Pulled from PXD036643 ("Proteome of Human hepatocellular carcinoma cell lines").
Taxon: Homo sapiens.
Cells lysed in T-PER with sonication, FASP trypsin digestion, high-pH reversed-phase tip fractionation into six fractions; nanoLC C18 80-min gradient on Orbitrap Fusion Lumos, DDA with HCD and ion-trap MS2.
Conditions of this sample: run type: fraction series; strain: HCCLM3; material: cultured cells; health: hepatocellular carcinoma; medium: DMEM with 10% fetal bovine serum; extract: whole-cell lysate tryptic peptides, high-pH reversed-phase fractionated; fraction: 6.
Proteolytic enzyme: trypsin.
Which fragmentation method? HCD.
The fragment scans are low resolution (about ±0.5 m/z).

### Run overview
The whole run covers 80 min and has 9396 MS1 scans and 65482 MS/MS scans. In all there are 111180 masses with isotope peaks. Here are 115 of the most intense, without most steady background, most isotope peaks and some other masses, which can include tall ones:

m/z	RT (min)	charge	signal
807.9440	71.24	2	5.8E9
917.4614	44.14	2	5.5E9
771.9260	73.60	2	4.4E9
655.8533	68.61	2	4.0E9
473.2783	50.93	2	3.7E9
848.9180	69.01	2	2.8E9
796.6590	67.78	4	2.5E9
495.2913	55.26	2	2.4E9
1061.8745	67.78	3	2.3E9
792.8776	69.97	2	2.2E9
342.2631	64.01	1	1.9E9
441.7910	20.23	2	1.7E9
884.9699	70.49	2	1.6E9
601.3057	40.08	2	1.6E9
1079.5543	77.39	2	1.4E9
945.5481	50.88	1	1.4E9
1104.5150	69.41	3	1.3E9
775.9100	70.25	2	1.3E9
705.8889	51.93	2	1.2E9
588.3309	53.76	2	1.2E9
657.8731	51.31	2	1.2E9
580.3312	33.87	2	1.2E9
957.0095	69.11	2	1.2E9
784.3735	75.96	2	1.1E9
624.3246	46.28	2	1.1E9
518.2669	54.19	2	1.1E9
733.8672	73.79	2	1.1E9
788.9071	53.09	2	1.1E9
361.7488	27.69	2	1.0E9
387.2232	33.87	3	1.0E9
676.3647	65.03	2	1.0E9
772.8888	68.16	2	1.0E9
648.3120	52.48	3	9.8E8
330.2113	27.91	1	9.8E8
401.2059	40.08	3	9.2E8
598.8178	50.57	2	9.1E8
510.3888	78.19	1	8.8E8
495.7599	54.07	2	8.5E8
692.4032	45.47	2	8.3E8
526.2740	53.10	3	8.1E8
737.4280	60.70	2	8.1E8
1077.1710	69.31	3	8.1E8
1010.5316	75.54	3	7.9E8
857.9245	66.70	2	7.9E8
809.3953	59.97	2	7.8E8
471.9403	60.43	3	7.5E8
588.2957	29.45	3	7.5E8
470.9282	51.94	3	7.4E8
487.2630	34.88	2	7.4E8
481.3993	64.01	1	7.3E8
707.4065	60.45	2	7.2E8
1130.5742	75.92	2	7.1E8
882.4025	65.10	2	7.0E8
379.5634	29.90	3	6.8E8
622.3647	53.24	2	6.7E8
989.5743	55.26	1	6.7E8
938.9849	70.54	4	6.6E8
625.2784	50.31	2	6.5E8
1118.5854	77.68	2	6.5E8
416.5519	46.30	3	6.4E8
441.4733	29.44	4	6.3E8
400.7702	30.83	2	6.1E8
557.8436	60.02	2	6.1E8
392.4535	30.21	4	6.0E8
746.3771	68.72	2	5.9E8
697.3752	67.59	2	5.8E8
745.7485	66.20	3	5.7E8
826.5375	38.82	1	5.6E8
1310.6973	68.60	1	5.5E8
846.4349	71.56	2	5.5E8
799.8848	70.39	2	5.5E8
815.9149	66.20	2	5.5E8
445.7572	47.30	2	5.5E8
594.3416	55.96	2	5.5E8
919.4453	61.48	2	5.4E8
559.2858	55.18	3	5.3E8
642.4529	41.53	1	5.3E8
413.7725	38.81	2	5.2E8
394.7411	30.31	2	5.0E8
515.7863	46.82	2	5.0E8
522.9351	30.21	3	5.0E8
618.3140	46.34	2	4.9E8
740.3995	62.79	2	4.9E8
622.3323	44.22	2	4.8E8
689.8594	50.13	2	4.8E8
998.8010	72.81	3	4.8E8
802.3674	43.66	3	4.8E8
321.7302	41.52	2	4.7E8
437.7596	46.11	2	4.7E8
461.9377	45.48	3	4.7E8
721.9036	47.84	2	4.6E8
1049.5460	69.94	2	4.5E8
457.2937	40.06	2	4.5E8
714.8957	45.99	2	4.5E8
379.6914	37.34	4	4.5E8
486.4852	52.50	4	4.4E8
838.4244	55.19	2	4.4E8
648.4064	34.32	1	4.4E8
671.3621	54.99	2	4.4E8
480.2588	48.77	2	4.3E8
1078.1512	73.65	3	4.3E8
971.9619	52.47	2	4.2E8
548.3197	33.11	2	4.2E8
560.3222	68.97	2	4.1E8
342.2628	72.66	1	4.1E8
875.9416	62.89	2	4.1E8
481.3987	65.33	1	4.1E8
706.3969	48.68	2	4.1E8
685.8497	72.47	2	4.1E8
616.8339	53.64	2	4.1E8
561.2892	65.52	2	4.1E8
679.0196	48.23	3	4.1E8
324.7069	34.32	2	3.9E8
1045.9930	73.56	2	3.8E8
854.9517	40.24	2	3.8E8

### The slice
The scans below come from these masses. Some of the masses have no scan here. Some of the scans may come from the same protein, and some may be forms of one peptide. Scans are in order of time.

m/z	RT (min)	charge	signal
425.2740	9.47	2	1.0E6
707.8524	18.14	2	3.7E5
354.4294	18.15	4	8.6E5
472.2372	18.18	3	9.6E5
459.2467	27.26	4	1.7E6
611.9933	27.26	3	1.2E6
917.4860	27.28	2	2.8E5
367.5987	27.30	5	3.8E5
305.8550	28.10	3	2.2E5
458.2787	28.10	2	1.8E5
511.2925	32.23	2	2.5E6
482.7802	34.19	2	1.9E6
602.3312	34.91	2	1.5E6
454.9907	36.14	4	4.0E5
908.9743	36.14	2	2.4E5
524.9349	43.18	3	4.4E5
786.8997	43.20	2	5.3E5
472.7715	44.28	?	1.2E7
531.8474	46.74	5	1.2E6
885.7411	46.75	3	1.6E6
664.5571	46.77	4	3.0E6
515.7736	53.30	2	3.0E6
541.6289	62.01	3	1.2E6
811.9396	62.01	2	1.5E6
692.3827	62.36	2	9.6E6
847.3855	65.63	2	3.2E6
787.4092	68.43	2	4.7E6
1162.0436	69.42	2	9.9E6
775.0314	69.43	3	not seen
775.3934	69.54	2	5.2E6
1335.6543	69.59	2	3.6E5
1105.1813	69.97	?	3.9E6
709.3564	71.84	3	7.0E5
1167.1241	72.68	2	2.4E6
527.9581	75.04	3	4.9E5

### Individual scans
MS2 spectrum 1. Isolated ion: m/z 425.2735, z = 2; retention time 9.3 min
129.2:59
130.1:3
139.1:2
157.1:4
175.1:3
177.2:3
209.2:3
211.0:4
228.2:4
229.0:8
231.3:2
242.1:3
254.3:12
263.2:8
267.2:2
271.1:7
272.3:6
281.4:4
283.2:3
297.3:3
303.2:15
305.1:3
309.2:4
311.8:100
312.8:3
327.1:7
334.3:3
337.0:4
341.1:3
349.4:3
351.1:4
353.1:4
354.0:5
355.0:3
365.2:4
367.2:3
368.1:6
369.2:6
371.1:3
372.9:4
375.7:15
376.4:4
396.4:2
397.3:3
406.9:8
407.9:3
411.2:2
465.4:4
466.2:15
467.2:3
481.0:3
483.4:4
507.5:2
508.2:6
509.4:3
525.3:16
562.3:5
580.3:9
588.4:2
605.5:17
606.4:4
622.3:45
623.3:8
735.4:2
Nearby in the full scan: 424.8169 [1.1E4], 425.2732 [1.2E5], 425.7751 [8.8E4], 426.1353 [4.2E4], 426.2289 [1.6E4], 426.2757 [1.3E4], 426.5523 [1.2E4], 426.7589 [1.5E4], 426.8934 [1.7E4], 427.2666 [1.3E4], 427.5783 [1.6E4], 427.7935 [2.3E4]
Interpreted peaks: {"175.1": "y(1)", "211.0": "b(2)-NH3", "228.2": "b(2)", "254.3": "y(2)-H2O or y(4)-H2O(2+)", "297.3": "a(3)", "311.8": "y(5)(2+)", "375.7": "y(6)(2+)", "525.3": "y(4)", "622.3": "y(5)", "623.3": "y(5) iso1"}
First choice: VKPPRPR, probability 0.98

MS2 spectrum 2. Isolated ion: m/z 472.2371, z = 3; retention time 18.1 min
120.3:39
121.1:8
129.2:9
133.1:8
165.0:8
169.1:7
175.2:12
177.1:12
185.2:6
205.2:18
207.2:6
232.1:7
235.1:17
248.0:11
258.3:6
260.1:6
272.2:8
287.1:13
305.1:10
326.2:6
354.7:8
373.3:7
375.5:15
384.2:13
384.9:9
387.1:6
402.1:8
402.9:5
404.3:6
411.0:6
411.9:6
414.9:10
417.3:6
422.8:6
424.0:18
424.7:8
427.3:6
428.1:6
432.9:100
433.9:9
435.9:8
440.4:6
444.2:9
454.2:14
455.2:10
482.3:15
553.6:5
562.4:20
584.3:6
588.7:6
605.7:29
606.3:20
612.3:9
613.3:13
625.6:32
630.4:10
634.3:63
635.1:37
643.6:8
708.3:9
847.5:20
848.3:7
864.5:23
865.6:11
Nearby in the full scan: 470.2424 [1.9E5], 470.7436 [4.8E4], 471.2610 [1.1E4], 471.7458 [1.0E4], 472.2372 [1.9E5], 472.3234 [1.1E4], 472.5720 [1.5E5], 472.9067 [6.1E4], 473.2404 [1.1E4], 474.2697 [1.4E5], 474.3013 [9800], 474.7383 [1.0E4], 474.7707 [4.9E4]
Interpreted peaks: {"120.3": "imm(F)", "175.2": "y(1)", "177.1": "a(2)", "205.2": "b(2)", "272.2": "y(2)", "375.5": "y(9)(3+) or y(6)-H2O(2+)", "384.2": "y(6)(2+) or b(7)-H2O(2+)", "432.9": "y(7)(2+)", "482.3": "y(8)(2+)", "562.4": "y(9)(2+)", "613.3": "y(5)-NH3", "625.6": "y(11)-H2O(2+)", "630.4": "y(5)", "634.3": "y(11)(2+)", "864.5": "y(7)", "865.6": "y(7) iso1"}
First choice: FGSC[Carbamidomethyl]VPHTTRPR, probability 0.99

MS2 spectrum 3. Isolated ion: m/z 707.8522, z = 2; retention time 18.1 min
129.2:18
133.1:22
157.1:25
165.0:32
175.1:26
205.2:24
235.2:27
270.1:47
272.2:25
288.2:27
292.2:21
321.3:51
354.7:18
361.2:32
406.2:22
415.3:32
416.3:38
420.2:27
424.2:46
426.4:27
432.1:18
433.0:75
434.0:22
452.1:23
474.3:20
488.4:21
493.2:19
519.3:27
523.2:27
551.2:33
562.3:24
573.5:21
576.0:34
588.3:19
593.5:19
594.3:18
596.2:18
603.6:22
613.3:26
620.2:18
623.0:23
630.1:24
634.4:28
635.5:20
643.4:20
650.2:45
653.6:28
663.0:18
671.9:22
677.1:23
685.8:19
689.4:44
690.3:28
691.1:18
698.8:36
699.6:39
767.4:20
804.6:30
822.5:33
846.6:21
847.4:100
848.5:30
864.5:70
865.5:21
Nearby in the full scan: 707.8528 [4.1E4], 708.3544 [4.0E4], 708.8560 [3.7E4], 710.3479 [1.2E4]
Same neutral mass as scan 2, at another charge and at about the same time. Recurring here: scan 2's b(2), y(1), y(2), y(7), y(7)(2+), y(9)(2+) and y(11)(2+).
Interpreted peaks: {"157.1": "y(1)-H2O", "175.1": "y(1)", "205.2": "b(2)", "272.2": "y(2)", "292.2": "b(3)", "433.0": "y(7)(2+)", "452.1": "b(4)", "523.2": "a(5)", "551.2": "b(5)", "562.3": "y(9)(2+)", "613.3": "y(5)-NH3", "630.1": "y(5) or b(6)-H2O", "634.4": "y(11)(2+)", "698.8": "prec-H2O(2+)", "767.4": "y(6)", "864.5": "y(7)", "865.5": "y(7) iso1"}
First choice: FGSC[Carbamidomethyl]VPHTTRPR, probability 0.99

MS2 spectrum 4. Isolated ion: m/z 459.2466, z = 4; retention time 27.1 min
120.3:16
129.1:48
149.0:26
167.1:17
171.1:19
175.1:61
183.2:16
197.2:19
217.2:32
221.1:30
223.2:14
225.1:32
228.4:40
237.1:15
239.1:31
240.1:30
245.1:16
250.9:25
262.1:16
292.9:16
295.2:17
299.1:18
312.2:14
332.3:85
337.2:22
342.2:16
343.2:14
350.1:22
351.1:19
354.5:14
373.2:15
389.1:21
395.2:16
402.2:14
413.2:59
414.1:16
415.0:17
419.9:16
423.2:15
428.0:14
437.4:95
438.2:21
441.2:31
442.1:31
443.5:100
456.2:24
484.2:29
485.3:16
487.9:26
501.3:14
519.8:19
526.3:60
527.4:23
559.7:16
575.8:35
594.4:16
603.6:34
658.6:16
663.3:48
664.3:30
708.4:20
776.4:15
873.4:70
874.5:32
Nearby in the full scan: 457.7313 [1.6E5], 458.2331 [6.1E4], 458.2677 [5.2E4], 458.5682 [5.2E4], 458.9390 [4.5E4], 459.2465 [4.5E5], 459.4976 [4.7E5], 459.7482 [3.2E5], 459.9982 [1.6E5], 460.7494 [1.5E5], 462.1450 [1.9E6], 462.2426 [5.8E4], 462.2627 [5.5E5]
Interpreted peaks: {"129.1": "b(2)(2+)", "175.1": "y(1)", "239.1": "b(2)-H2O", "312.2": "y(2)", "332.3": "y(5)(2+)", "413.2": "y(3)", "414.1": "y(3) iso1", "484.2": "b(4)-NH3", "487.9": "y(8)(2+)", "501.3": "b(4)", "526.3": "y(4)", "527.4": "y(4) iso1", "559.7": "y(10)(2+)", "603.6": "y(11)(2+)", "663.3": "y(5)", "776.4": "y(6)", "873.4": "y(7)", "874.5": "y(7) iso1"}
First choice: QKPFQSGSTPLHLTHR, probability 0.99

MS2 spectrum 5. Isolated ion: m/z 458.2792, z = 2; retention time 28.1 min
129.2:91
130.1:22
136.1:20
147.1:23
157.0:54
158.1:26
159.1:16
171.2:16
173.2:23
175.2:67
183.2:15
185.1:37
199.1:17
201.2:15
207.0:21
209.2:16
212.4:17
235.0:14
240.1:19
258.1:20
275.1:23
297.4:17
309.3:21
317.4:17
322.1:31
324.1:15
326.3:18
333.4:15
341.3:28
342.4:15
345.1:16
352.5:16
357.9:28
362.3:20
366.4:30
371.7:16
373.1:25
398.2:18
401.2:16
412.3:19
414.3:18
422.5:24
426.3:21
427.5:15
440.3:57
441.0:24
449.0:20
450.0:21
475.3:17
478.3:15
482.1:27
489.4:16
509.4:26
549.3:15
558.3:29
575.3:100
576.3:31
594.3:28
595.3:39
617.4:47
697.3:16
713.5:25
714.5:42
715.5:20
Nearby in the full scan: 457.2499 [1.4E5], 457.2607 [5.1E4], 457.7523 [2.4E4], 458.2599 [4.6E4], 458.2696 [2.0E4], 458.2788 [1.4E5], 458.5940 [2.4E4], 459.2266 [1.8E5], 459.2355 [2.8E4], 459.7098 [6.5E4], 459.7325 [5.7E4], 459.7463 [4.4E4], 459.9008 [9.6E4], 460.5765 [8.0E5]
Interpreted peaks: {"129.2": "a(1)", "157.0": "y(1)-H2O", "175.2": "y(1)", "322.1": "y(2)", "341.3": "b(3)", "401.2": "y(3)-H2O", "440.3": "b(4)", "575.3": "y(5)", "576.3": "y(5) iso1", "594.3": "b(6)"}
First choice: RIAVGPFR, probability 0.85 or another sequence or form, probability 0.15

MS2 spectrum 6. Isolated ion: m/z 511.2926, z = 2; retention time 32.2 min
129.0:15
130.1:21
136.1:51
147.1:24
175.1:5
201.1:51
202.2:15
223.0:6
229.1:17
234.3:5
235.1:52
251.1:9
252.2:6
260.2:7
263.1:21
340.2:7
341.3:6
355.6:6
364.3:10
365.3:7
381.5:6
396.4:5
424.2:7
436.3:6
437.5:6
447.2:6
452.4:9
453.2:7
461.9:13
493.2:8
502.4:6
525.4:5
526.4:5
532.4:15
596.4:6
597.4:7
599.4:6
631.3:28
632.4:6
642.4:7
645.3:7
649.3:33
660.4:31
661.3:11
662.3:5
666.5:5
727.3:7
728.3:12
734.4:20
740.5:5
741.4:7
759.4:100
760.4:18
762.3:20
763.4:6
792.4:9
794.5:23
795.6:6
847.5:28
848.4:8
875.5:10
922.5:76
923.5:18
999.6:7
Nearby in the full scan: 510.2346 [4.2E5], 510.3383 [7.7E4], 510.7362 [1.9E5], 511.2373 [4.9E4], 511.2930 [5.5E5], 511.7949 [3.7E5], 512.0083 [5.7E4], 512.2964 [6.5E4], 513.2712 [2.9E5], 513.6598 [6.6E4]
Interpreted peaks: none made
First choice: not identified

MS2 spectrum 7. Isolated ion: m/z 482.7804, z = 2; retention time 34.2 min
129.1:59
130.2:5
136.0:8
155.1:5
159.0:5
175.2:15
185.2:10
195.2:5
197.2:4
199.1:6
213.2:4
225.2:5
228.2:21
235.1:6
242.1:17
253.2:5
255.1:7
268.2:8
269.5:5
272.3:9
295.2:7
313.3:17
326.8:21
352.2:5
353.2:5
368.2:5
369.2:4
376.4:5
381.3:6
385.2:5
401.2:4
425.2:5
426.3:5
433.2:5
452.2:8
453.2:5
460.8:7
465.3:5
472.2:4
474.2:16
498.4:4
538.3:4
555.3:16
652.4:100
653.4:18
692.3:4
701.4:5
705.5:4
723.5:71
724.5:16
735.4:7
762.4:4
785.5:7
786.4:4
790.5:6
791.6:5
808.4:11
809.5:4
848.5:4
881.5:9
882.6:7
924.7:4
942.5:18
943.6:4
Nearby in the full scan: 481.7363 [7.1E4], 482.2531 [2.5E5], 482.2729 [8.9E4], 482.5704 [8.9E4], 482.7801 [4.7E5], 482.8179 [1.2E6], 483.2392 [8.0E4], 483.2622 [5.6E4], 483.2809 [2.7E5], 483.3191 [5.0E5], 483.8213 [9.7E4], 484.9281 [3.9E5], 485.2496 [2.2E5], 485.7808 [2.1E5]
Interpreted peaks: {"175.2": "y(1)", "225.2": "b(2)-NH3", "242.1": "b(2)", "272.3": "y(2)", "313.3": "b(3)", "326.8": "y(6)(2+)", "474.2": "prec-H2O(2+)", "555.3": "y(5)", "652.4": "y(6)", "653.4": "y(6) iso1", "705.5": "y(7)-H2O", "723.5": "y(7)", "724.5": "y(7) iso1", "790.5": "b(8)"}
First choice: IKAPEGPPR, probability 0.99

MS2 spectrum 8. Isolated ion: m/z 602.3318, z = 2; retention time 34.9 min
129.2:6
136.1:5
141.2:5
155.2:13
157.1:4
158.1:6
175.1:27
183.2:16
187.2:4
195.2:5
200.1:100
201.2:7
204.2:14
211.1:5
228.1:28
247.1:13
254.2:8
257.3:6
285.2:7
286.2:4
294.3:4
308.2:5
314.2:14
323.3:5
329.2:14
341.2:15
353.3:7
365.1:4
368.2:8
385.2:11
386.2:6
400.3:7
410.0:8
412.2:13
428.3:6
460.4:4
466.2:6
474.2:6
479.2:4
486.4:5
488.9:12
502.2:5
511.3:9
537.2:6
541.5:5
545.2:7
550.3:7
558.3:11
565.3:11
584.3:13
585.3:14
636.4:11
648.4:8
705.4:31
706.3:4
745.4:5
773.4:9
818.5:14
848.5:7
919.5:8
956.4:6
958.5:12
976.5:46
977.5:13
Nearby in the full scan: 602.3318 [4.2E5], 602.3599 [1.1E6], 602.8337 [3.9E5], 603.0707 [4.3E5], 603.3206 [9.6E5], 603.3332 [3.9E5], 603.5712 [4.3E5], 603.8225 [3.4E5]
Interpreted peaks: {"187.2": "y(2)-NH3", "200.1": "a(2)", "204.2": "y(2)", "211.1": "b(2)-NH3", "228.1": "b(2)", "257.3": "a(3)", "285.2": "b(3)", "323.3": "y(3)-H2O", "341.2": "y(3)", "353.3": "y(7)(2+)", "368.2": "b(4)-H2O", "386.2": "b(4)", "412.2": "y(4)", "460.4": "y(9)(2+)", "488.9": "y(10)(2+)", "511.3": "y(5)", "648.4": "y(6)", "705.4": "y(7)", "706.3": "y(7) iso1", "818.5": "y(8)", "919.5": "y(9)", "958.5": "y(10)-H2O", "976.5": "y(10)", "977.5": "y(10) iso1"}
First choice: NIGTIGHVAHGK, probability 0.99

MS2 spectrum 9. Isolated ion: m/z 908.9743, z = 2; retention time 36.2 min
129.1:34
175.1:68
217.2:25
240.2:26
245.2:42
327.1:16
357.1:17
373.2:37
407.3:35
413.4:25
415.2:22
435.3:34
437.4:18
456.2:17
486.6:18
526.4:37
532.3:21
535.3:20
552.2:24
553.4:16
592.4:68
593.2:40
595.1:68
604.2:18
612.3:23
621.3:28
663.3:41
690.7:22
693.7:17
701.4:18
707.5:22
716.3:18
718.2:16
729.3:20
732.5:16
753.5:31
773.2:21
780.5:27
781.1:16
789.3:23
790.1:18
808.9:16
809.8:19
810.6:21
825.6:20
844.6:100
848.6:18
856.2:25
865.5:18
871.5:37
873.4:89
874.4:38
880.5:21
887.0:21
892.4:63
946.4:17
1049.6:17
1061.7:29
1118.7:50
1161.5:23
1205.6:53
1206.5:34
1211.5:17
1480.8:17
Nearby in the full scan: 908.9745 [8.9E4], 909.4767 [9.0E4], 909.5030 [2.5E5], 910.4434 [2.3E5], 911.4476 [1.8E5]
Compared with scan 4, the neutral mass is about 17.02 Da lighter. Recurring here: that scan's y(1), y(4), y(5) and y(7).
Interpreted peaks: {"175.1": "y(1)", "240.2": "b(2)", "456.2": "a(4)", "526.4": "y(4)", "612.3": "b(5)", "663.3": "y(5)", "753.5": "b(14)(2+)", "780.5": "y(14)-H2O(2+)", "873.4": "y(7)", "874.4": "y(7) iso1", "1061.7": "y(9)", "1118.7": "y(10)", "1205.6": "y(11)", "1206.5": "y(11) iso1", "1480.8": "y(13)"}
First choice: [Gln->pyro-Glu]-QKPFQSGSTPLHLTHR, probability 0.99

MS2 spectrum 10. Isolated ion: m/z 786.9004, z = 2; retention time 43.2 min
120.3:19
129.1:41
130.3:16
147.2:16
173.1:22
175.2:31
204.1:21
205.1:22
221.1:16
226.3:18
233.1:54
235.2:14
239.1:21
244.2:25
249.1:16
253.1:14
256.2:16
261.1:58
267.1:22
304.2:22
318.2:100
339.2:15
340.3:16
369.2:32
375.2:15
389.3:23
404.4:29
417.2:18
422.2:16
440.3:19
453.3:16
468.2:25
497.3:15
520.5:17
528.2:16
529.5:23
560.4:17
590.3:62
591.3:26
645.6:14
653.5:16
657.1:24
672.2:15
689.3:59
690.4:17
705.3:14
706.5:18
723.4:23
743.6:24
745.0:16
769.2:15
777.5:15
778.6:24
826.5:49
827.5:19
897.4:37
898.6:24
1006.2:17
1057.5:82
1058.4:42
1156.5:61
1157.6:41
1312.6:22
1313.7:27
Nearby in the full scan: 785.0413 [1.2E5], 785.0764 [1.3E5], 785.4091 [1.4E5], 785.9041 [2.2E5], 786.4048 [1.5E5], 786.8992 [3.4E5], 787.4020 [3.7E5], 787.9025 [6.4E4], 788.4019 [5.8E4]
Interpreted peaks: {"120.3": "imm(F)", "175.2": "y(1)", "233.1": "a(2)", "261.1": "b(2)", "318.2": "b(3)", "389.3": "a(4)", "404.4": "y(3)", "417.2": "b(4)", "529.5": "y(9)(2+)", "590.3": "y(5)", "591.3": "y(5) iso1", "657.1": "y(12)(2+)", "689.3": "y(6)", "690.4": "y(6) iso1", "826.5": "y(7)", "827.5": "y(7) iso1", "897.4": "y(8)", "898.6": "y(8) iso1", "1057.5": "y(9)", "1058.4": "y(9) iso1", "1156.5": "y(10)", "1157.6": "y(10) iso1", "1312.6": "y(12)"}
First choice: LFGVVC[Carbamidomethyl]AHVGETQR, probability 0.99

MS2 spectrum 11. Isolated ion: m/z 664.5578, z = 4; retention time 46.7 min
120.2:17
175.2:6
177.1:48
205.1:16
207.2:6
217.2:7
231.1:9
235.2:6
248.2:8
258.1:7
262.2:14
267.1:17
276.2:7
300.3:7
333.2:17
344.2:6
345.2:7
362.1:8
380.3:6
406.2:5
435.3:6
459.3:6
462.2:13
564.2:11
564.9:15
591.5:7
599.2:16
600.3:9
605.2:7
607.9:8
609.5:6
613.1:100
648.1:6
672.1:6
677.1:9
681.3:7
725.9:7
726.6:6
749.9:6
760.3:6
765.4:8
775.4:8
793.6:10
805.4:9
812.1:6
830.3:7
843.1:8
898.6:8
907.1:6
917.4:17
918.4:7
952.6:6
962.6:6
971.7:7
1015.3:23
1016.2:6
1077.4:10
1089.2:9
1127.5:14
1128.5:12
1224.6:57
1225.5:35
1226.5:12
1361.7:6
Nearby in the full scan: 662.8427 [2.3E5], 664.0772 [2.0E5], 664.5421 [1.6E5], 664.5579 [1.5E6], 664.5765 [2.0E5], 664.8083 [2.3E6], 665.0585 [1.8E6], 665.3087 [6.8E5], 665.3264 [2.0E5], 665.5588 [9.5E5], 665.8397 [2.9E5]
Interpreted peaks: {"120.2": "imm(F)", "175.2": "y(1)", "177.1": "a(2)", "205.1": "b(2)", "262.2": "y(2)", "300.3": "y(5)(2+)", "333.2": "b(3)", "380.3": "y(6)(2+)", "459.3": "y(8)(2+)", "462.2": "y(4)", "564.2": "y(10)(2+)", "599.2": "y(5)", "613.1": "y(11)(2+)", "677.1": "y(18)(3+)", "681.3": "y(12)(2+)", "749.9": "y(13)(2+)", "793.6": "y(14)(2+)", "830.3": "y(7)", "843.1": "y(15)(2+)", "907.1": "y(16)(2+)", "917.4": "y(8)", "918.4": "y(8) iso1", "962.6": "y(17)-H2O(2+)", "971.7": "y(17)(2+)", "1015.3": "y(18)(2+)", "1127.5": "y(10)", "1128.5": "y(10) iso1", "1224.6": "y(11)", "1225.5": "y(11) iso1", "1361.7": "y(12)"}
First choice: GFQFFSEQVSHHPPISAC[Carbamidomethyl]HAESR, probability 0.99

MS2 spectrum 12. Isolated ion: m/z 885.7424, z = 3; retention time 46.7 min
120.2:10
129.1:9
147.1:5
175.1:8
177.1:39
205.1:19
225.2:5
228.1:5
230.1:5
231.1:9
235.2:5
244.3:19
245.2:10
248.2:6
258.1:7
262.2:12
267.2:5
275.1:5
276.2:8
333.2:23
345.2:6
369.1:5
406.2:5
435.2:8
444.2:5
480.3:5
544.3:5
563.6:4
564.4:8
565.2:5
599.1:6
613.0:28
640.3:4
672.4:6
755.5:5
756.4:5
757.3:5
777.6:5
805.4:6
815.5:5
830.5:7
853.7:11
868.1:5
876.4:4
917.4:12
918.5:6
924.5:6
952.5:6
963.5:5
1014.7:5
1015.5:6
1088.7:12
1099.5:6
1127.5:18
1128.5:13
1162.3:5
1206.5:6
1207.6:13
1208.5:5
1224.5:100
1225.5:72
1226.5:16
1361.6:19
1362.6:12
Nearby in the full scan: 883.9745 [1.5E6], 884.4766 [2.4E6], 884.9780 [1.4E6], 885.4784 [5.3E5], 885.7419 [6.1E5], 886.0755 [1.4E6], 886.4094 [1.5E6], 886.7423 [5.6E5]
The same neutral mass as scan 11, in a different charge state and at about the same time. Recurring here: that scan's y(2), y(7), y(8), y(10), y(10)(2+), y(11), y(11)(2+) and y(12).
Interpreted peaks: {"120.2": "imm(F)", "175.1": "y(1)", "177.1": "a(2)", "205.1": "b(2)", "262.2": "y(2)", "333.2": "b(3)", "444.2": "y(4)-H2O", "480.3": "b(4)", "564.4": "y(10)(2+)", "613.0": "y(11)(2+)", "672.4": "y(12)-H2O(2+)", "830.5": "y(7)", "917.4": "y(8)", "918.5": "y(8) iso1", "1088.7": "y(19)(2+) or b(19)-H2O(2+)", "1127.5": "y(10)", "1128.5": "y(10) iso1", "1162.3": "y(20)(2+)", "1206.5": "y(11)-H2O", "1207.6": "y(11)-NH3", "1208.5": "y(11)-NH3 iso1", "1224.5": "y(11)", "1225.5": "y(11) iso1", "1361.6": "y(12)", "1362.6": "y(12) iso1"}
First choice: GFQFFSEQVSHHPPISAC[Carbamidomethyl]HAESR, probability 0.99

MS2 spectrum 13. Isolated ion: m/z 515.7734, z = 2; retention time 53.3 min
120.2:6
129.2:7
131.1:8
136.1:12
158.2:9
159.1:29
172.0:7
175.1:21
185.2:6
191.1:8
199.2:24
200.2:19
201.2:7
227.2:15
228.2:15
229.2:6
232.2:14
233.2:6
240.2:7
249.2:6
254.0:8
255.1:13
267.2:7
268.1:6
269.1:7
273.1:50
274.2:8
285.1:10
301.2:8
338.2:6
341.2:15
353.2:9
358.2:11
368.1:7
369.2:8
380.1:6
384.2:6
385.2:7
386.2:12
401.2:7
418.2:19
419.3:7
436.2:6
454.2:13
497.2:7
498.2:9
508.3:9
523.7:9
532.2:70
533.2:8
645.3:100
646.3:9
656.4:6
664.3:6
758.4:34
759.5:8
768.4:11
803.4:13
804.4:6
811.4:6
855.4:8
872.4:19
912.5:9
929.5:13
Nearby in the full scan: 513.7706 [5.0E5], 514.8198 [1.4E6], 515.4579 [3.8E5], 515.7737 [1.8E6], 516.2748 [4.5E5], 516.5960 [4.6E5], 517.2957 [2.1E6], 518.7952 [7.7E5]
Interpreted peaks: {"131.1": "a(2)", "158.2": "y(1)-NH3", "175.1": "y(1)", "232.2": "y(2)", "255.1": "b(3)-H2O", "273.1": "b(3)", "358.2": "a(4)", "368.1": "b(4)-H2O", "369.2": "b(4)-NH3", "386.2": "b(4)", "401.2": "y(3)-NH3", "418.2": "y(3)", "419.3": "y(3) iso1", "532.2": "y(4)", "533.2": "y(4) iso1", "645.3": "y(5)", "646.3": "y(5) iso1", "758.4": "y(6)", "759.5": "y(6) iso1", "855.4": "y(7)-NH3", "872.4": "y(7)", "929.5": "y(8)"}
First choice: TGNLLNWGR, probability 0.99

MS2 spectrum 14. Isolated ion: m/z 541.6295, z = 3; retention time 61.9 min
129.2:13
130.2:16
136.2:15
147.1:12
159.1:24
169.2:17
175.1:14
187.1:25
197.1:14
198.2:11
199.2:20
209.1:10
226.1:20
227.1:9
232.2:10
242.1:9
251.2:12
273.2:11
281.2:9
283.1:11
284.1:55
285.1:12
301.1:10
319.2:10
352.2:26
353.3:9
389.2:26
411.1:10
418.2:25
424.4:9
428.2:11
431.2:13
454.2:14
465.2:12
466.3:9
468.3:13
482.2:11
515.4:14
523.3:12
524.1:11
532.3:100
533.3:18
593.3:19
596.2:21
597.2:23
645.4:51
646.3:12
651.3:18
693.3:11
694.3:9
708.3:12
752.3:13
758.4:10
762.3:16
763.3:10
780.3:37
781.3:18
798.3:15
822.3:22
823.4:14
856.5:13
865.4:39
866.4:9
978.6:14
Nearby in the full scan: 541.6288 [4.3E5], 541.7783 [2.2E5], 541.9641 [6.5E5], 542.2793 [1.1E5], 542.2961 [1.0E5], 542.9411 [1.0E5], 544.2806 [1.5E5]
Compared with scan 13, the neutral mass is about 592.33 Da heavier. Recurring here: that scan's y(1), y(2), y(3), y(4), y(5) and y(6). Shifted by that mass: scan 13's b(3) to 865.4 (b(8) here), b(4) to 978.6 (b(9) here).
Interpreted peaks: {"159.1": "imm(W)", "175.1": "y(1)", "187.1": "a(2)", "197.1": "b(2)-H2O", "232.2": "y(2)", "352.2": "b(3)", "353.3": "b(3) iso1", "418.2": "y(3)", "424.4": "b(8)-H2O(2+)", "465.2": "b(4) or y(8)(2+)", "532.3": "y(4)", "533.3": "y(4) iso1", "593.3": "b(5)", "645.4": "y(5)", "646.3": "y(5) iso1", "758.4": "y(6)", "865.4": "b(8)", "866.4": "b(8) iso1", "978.6": "b(9)"}
First choice: TLHLQTGNLLNWGR, probability 0.99

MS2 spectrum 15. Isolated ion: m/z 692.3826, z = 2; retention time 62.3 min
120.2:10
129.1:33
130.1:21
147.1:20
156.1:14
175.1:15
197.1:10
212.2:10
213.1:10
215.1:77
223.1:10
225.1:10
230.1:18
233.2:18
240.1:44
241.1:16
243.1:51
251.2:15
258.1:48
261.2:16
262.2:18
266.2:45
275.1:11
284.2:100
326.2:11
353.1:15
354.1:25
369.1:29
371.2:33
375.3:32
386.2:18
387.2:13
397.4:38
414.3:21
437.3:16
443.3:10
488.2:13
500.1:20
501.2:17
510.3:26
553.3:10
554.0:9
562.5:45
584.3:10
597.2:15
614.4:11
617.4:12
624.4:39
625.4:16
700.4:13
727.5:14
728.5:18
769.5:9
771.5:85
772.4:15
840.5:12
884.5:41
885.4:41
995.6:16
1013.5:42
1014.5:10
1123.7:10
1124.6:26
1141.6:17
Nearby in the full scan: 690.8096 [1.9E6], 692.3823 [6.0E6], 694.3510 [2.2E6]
Interpreted peaks: {"120.2": "imm(F)", "129.1": "y(1)-H2O", "147.1": "y(1)", "215.1": "a(2)", "225.1": "b(2)-H2O", "243.1": "b(2)", "266.2": "y(2)-H2O", "284.2": "y(2)", "353.1": "b(3)-H2O", "354.1": "b(3)-NH3", "371.2": "b(3)", "386.2": "y(6)(2+)", "397.4": "y(3)", "500.1": "b(4)", "510.3": "y(4)", "624.4": "y(5)", "625.4": "y(5) iso1", "771.5": "y(6)", "772.4": "y(6) iso1", "884.5": "y(7)", "995.6": "y(8)-H2O", "1013.5": "y(8)", "1014.5": "y(8) iso1", "1124.6": "y(9)-NH3", "1141.6": "y(9)"}
First choice: LEQEIFNLLHK, probability 0.99

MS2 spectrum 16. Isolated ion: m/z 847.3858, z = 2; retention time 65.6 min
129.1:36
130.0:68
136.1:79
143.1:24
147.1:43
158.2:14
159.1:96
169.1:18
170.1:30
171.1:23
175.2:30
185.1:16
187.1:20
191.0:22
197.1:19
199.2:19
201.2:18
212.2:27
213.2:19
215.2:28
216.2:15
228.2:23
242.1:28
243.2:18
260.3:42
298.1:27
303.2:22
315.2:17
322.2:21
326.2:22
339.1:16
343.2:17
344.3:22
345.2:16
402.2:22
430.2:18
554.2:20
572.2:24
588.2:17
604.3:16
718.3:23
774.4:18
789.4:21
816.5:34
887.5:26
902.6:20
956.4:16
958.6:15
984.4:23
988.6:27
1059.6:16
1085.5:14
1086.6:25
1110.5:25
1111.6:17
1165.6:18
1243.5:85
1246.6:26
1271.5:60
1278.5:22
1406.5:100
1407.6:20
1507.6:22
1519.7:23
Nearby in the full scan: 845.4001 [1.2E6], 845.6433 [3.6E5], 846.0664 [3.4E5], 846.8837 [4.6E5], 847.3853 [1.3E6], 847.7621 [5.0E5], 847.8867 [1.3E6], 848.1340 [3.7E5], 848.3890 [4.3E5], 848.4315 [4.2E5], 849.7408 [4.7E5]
Interpreted peaks: {"129.1": "y(1)-H2O", "130.0": "y(1)-NH3", "136.1": "imm(Y)", "147.1": "y(1)", "242.1": "y(2)-H2O", "260.3": "y(2)", "430.2": "b(3)-H2O", "718.3": "y(6)", "774.4": "b(6)-H2O", "789.4": "y(7)", "887.5": "b(7)-H2O", "902.6": "y(8)", "1086.6": "y(10)", "1243.5": "a(11)", "1246.6": "y(11)", "1271.5": "b(11)", "1406.5": "y(12)", "1407.6": "y(12) iso1", "1507.6": "y(13)", "1519.7": "a(13)"}
First choice: WTC[Carbamidomethyl]C[Carbamidomethyl]ALLAGSEYLK + a sodium ion in place of a proton (+21.982 Da) (site open), probability 0.90

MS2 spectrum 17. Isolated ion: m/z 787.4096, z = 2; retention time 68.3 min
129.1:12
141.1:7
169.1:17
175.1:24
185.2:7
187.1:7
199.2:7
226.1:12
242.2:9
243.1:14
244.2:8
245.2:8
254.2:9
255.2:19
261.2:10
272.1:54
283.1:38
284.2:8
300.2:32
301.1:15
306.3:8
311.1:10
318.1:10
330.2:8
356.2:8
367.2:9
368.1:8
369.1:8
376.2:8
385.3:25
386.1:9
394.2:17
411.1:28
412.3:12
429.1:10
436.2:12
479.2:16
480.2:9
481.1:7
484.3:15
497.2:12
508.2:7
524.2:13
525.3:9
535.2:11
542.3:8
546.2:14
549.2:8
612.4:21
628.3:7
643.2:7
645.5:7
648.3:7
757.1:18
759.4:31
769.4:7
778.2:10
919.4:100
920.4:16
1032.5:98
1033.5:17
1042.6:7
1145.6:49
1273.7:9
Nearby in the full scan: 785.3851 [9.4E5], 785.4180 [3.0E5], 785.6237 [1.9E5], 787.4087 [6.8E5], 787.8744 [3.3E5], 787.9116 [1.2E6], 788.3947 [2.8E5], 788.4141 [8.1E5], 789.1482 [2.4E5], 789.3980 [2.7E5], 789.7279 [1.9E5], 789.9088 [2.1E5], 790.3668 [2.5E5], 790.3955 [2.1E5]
Interpreted peaks: {"169.1": "b(2)-H2O", "175.1": "y(1)", "187.1": "b(2)", "254.2": "y(2)-H2O", "255.2": "y(2)-NH3", "272.1": "y(2)", "283.1": "b(3)-H2O", "301.1": "b(3)", "367.2": "y(3)-H2O", "385.3": "y(3)", "386.1": "y(3) iso1", "411.1": "b(4)-H2O", "429.1": "b(4)", "484.3": "y(4)", "524.2": "b(5)-H2O", "542.3": "b(5)", "612.4": "y(5)", "759.4": "y(6)", "778.2": "prec-H2O(2+)", "919.4": "y(7)", "920.4": "y(7) iso1", "1032.5": "y(8)", "1033.5": "y(8) iso1", "1145.6": "y(9)", "1273.7": "y(10)"}
First choice: EGNQLLC[Carbamidomethyl]FQVLPR, probability 0.99

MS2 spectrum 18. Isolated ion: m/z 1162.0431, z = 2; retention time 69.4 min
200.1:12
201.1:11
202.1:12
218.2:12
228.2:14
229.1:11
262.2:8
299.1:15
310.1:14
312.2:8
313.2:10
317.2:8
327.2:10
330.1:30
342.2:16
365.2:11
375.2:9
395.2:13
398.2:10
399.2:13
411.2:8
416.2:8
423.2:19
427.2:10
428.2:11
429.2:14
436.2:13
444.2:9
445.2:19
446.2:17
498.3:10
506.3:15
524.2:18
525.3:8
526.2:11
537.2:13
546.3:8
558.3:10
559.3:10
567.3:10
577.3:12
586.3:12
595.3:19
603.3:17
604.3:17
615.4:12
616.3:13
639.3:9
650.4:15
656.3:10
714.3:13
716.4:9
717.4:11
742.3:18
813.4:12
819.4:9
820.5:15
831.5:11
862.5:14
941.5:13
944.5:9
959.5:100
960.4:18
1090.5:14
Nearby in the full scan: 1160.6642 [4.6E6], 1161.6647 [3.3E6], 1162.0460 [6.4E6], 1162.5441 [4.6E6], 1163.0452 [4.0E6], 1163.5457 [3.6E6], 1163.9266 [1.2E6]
Interpreted peaks: {"200.1": "y(2)-H2O", "202.1": "b(2)", "218.2": "y(2)", "313.2": "b(3)-NH3", "330.1": "b(3)", "365.2": "y(3)", "411.2": "b(4)-H2O", "429.2": "b(4)", "436.2": "y(4)", "526.2": "b(5)-NH3", "537.2": "y(5)", "639.3": "b(6)-NH3", "650.4": "y(6)", "656.3": "b(6)", "862.5": "y(8)", "959.5": "y(9)", "960.4": "y(9) iso1", "1090.5": "y(10)"}
First choice: SNQVNLASC[Carbamidomethyl]C[Carbamidomethyl]VMPPDLTAFAK, probability 0.99

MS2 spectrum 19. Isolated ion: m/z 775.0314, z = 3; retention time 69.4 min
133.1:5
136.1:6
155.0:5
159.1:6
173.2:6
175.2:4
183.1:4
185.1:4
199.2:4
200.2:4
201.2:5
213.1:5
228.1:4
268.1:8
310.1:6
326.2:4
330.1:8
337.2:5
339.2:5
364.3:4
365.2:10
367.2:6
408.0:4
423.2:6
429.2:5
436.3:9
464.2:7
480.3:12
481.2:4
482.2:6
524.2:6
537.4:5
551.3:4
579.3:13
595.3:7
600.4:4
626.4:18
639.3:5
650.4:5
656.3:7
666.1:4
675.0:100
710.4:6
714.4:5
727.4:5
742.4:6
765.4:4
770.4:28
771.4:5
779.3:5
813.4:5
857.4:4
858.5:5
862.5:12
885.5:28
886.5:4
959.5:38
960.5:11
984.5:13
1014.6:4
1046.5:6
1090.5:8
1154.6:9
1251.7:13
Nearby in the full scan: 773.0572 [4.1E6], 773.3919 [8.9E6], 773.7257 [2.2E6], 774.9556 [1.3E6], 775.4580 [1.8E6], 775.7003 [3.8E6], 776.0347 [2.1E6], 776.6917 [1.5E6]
Same neutral mass as scan 18, in a different charge state and at about the same time. Shared peaks include that scan's b(6), y(3), y(4), y(5), y(6), y(8), y(9) and y(10).
Interpreted peaks: {"183.1": "y(3)(2+)", "185.1": "b(2)-NH3", "201.2": "y(2)-NH3", "330.1": "b(3)", "365.2": "y(3)", "429.2": "b(4)", "436.3": "y(4)", "480.3": "y(9)(2+)", "537.4": "y(5)", "595.3": "y(11)(2+)", "639.3": "b(6)-NH3", "650.4": "y(6)", "656.3": "b(6)", "675.0": "y(12)(2+)", "727.4": "b(7)", "765.4": "y(7)", "862.5": "y(8)", "959.5": "y(9)", "960.5": "y(9) iso1", "1090.5": "y(10)"}
First choice: SNQVNLASC[Carbamidomethyl]C[Carbamidomethyl]VMPPDLTAFAK, probability 0.99

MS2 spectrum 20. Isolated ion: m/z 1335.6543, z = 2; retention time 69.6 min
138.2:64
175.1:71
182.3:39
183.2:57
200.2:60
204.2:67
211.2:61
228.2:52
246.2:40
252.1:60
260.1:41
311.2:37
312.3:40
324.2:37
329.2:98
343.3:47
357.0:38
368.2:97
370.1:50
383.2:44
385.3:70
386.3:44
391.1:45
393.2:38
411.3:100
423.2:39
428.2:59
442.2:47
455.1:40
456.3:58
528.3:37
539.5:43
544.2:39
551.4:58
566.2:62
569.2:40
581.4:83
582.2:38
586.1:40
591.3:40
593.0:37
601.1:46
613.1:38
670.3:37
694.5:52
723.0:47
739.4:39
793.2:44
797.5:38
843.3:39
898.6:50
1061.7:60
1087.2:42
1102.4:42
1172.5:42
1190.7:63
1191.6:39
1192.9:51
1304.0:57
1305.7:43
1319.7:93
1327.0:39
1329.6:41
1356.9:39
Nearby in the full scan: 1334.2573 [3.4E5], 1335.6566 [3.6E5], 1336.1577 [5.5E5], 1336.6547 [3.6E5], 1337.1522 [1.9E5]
Interpreted peaks: {"175.1": "y(1)", "200.2": "b(2)", "311.2": "b(3)-H2O", "329.2": "b(3)", "385.3": "y(3)", "428.2": "b(4)", "581.4": "y(5)", "582.2": "y(5) iso1", "670.3": "b(6)-NH3", "694.5": "y(6)", "898.6": "y(8)", "1061.7": "y(9)", "1190.7": "y(10)", "1191.6": "y(10) iso1", "1319.7": "y(11)", "1327.0": "prec-H2O(2+)"}
First choice: QAEVQMYVC[Carbamidomethyl]NKEEYGFLPVPLR, probability 0.99

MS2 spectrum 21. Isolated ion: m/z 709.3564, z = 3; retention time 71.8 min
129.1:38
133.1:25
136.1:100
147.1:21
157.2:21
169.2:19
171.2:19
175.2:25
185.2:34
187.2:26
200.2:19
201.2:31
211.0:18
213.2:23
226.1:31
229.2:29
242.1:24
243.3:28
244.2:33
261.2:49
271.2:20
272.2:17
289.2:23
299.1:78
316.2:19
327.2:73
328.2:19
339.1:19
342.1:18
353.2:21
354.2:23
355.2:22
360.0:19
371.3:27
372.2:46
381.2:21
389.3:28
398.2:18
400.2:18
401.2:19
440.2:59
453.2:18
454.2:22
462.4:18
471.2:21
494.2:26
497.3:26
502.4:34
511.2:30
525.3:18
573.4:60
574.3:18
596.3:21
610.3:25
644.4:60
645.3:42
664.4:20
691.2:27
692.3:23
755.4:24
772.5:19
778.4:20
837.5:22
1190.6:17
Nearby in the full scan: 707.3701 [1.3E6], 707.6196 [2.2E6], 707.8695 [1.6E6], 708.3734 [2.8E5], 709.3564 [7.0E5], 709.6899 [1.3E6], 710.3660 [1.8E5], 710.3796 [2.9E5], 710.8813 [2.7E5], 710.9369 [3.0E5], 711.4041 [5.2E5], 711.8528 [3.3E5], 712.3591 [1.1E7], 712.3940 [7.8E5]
Interpreted peaks: {"129.1": "y(1)-H2O", "136.1": "imm(Y)", "147.1": "y(1)", "244.2": "y(2)-NH3", "261.2": "y(2)", "299.1": "a(2)", "327.2": "b(2)", "372.2": "y(3)-NH3", "389.3": "y(3)", "440.2": "b(3)", "502.4": "y(4)", "573.4": "y(5)", "574.3": "y(5) iso1", "644.4": "y(6)", "755.4": "y(7)-NH3", "772.5": "y(7)", "837.5": "b(7)", "1190.6": "y(10)"}
First choice: YYLVQGLVEEC[Carbamidomethyl]QAALQNK, probability 0.99

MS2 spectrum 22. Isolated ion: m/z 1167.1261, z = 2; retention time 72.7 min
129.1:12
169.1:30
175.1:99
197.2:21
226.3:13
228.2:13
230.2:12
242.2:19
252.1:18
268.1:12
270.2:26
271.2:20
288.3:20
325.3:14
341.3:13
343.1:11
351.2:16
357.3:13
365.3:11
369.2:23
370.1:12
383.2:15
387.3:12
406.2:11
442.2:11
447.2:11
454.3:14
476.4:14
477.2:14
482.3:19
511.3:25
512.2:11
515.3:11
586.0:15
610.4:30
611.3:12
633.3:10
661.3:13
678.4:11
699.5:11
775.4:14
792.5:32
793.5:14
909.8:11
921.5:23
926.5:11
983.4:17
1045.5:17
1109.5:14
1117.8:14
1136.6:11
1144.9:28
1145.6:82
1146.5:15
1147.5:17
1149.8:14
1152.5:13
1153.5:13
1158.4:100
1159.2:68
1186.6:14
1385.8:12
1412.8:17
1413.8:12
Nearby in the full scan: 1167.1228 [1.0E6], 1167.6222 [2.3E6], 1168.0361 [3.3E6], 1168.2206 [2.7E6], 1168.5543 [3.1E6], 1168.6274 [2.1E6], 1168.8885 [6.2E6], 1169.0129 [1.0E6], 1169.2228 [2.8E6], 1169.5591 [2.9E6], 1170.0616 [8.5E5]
Interpreted peaks: {"169.1": "a(2)", "175.1": "y(1)", "197.2": "b(2)", "268.1": "b(3)", "270.2": "y(2)-H2O", "288.3": "y(2)", "341.3": "a(4)", "351.2": "b(4)-H2O", "369.2": "b(4)", "387.3": "y(3)", "454.3": "a(5)", "482.3": "b(5)", "515.3": "y(4)", "610.4": "b(6)", "611.3": "b(6) iso1", "678.4": "y(5)", "775.4": "y(6)-NH3", "792.5": "y(6)", "793.5": "y(6) iso1", "921.5": "y(7)", "926.5": "y(15)(2+)", "1117.8": "y(19)(2+)", "1152.5": "y(9)-NH3", "1158.4": "prec-H2O(2+)", "1412.8": "b(13)", "1413.8": "b(13) iso1"}
First choice: VPATLQVLQTLPEENYQVLR with a sodium ion in place of a proton (+21.982 Da) (unlocalised), probability 0.90

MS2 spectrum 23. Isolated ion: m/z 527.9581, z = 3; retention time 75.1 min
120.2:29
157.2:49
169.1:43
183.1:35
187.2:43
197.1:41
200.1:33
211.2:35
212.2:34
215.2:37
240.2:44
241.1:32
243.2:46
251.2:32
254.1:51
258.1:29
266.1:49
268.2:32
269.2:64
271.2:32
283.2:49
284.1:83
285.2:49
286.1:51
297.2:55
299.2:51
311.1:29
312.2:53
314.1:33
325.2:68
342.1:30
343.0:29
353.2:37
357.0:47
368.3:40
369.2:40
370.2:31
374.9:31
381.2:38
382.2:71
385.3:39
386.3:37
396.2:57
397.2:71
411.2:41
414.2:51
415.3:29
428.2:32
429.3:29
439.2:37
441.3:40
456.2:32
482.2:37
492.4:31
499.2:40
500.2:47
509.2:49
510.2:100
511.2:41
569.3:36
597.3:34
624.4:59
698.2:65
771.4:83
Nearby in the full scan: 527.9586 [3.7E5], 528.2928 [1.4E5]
Relative to scan 15, the neutral mass is about 198.10 Da heavier. Shared peaks include that scan's y(2), y(3), y(4), y(5) and y(6). Moved by the same mass: scan 15's b(2) to 441.3 (b(4) here), b(3) to 569.3 (b(5) here), b(4) to 698.2 (b(6) here).
Interpreted peaks: {"120.2": "imm(F)", "258.1": "y(6)(3+)", "266.1": "y(2)-H2O", "284.1": "y(2)", "312.2": "b(3)", "397.2": "y(3)", "441.3": "b(4)", "510.2": "y(4)", "511.2": "y(4) iso1", "569.3": "b(5)", "624.4": "y(5)", "698.2": "b(6)", "771.4": "y(6)"}
First choice: TPLEQEIFNLLHK, probability 0.98

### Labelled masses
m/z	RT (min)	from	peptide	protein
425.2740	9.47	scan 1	VKPPRPR	EPB41L1
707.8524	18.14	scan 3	FGSC[Carbamidomethyl]VPHTTRPR	DLG3
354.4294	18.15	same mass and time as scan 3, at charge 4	FGSC[Carbamidomethyl]VPHTTRPR	DLG3
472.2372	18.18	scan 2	FGSC[Carbamidomethyl]VPHTTRPR	DLG3
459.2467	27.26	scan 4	QKPFQSGSTPLHLTHR	WDHD1
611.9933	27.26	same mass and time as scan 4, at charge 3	QKPFQSGSTPLHLTHR	WDHD1
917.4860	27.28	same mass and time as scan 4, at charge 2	QKPFQSGSTPLHLTHR	WDHD1
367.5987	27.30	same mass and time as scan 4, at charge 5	QKPFQSGSTPLHLTHR	WDHD1
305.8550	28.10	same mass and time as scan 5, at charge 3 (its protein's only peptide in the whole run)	RIAVGPFR	HEATR4 (rests on one peptide)
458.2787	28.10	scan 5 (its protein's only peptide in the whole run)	RIAVGPFR	HEATR4 (rests on one peptide)
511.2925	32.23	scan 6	unassigned	-
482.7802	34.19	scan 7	IKAPEGPPR	UTP14A (or a close relative)
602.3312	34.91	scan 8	NIGTIGHVAHGK	EIF2S3 (or a close relative)
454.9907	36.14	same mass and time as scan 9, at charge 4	[Gln->pyro-Glu]-QKPFQSGSTPLHLTHR	WDHD1
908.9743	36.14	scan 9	[Gln->pyro-Glu]-QKPFQSGSTPLHLTHR	WDHD1
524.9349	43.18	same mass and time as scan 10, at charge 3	LFGVVC[Carbamidomethyl]AHVGETQR	HEATR5A
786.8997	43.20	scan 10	LFGVVC[Carbamidomethyl]AHVGETQR	HEATR5A
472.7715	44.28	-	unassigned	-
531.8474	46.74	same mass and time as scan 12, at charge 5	GFQFFSEQVSHHPPISAC[Carbamidomethyl]HAESR	OSBPL3
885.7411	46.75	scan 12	GFQFFSEQVSHHPPISAC[Carbamidomethyl]HAESR	OSBPL3
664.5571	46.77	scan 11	GFQFFSEQVSHHPPISAC[Carbamidomethyl]HAESR	OSBPL3
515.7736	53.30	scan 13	TGNLLNWGR	GCLM
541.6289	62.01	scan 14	TLHLQTGNLLNWGR	GCLM
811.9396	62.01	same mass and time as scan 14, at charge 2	TLHLQTGNLLNWGR	GCLM
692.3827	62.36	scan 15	LEQEIFNLLHK	UTP14A (or a close relative)
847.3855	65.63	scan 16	WTC[Carbamidomethyl]C[Carbamidomethyl]ALLAGSEYLK and a sodium ion in place of a proton (+21.982 Da), position not fixed by the fragments	EIF3D
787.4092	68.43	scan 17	EGNQLLC[Carbamidomethyl]FQVLPR	URB2
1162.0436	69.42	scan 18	SNQVNLASC[Carbamidomethyl]C[Carbamidomethyl]VMPPDLTAFAK	GCLM
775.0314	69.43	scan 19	SNQVNLASC[Carbamidomethyl]C[Carbamidomethyl]VMPPDLTAFAK	GCLM
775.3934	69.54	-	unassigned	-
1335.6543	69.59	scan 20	QAEVQMYVC[Carbamidomethyl]NKEEYGFLPVPLR	COLGALT1
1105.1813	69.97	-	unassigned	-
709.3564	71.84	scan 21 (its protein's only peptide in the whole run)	YYLVQGLVEEC[Carbamidomethyl]QAALQNK	KCTD10 (rests on one peptide)
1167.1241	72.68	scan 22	VPATLQVLQTLPEENYQVLR, carrying a sodium ion in place of a proton (+21.982 Da) at an undetermined site	ARHGAP1
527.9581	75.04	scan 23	TPLEQEIFNLLHK	UTP14A (or a close relative)

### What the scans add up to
- Scans 7, 15 and 23: 3 peptides of U3 small nucleolar RNA-associated protein 14 homolog A (UTP14A, Q9BVJ6). These scans cover residues 182-194 and 651-659 of its 771 residues. Each could also come from a close relative.
- Scans 13, 14, 18 and 19: 3 peptides of Glutamate--cysteine ligase regulatory subunit (GCLM, P48507). These scans cover residues 17-30 and 185-205 of its 274 residues.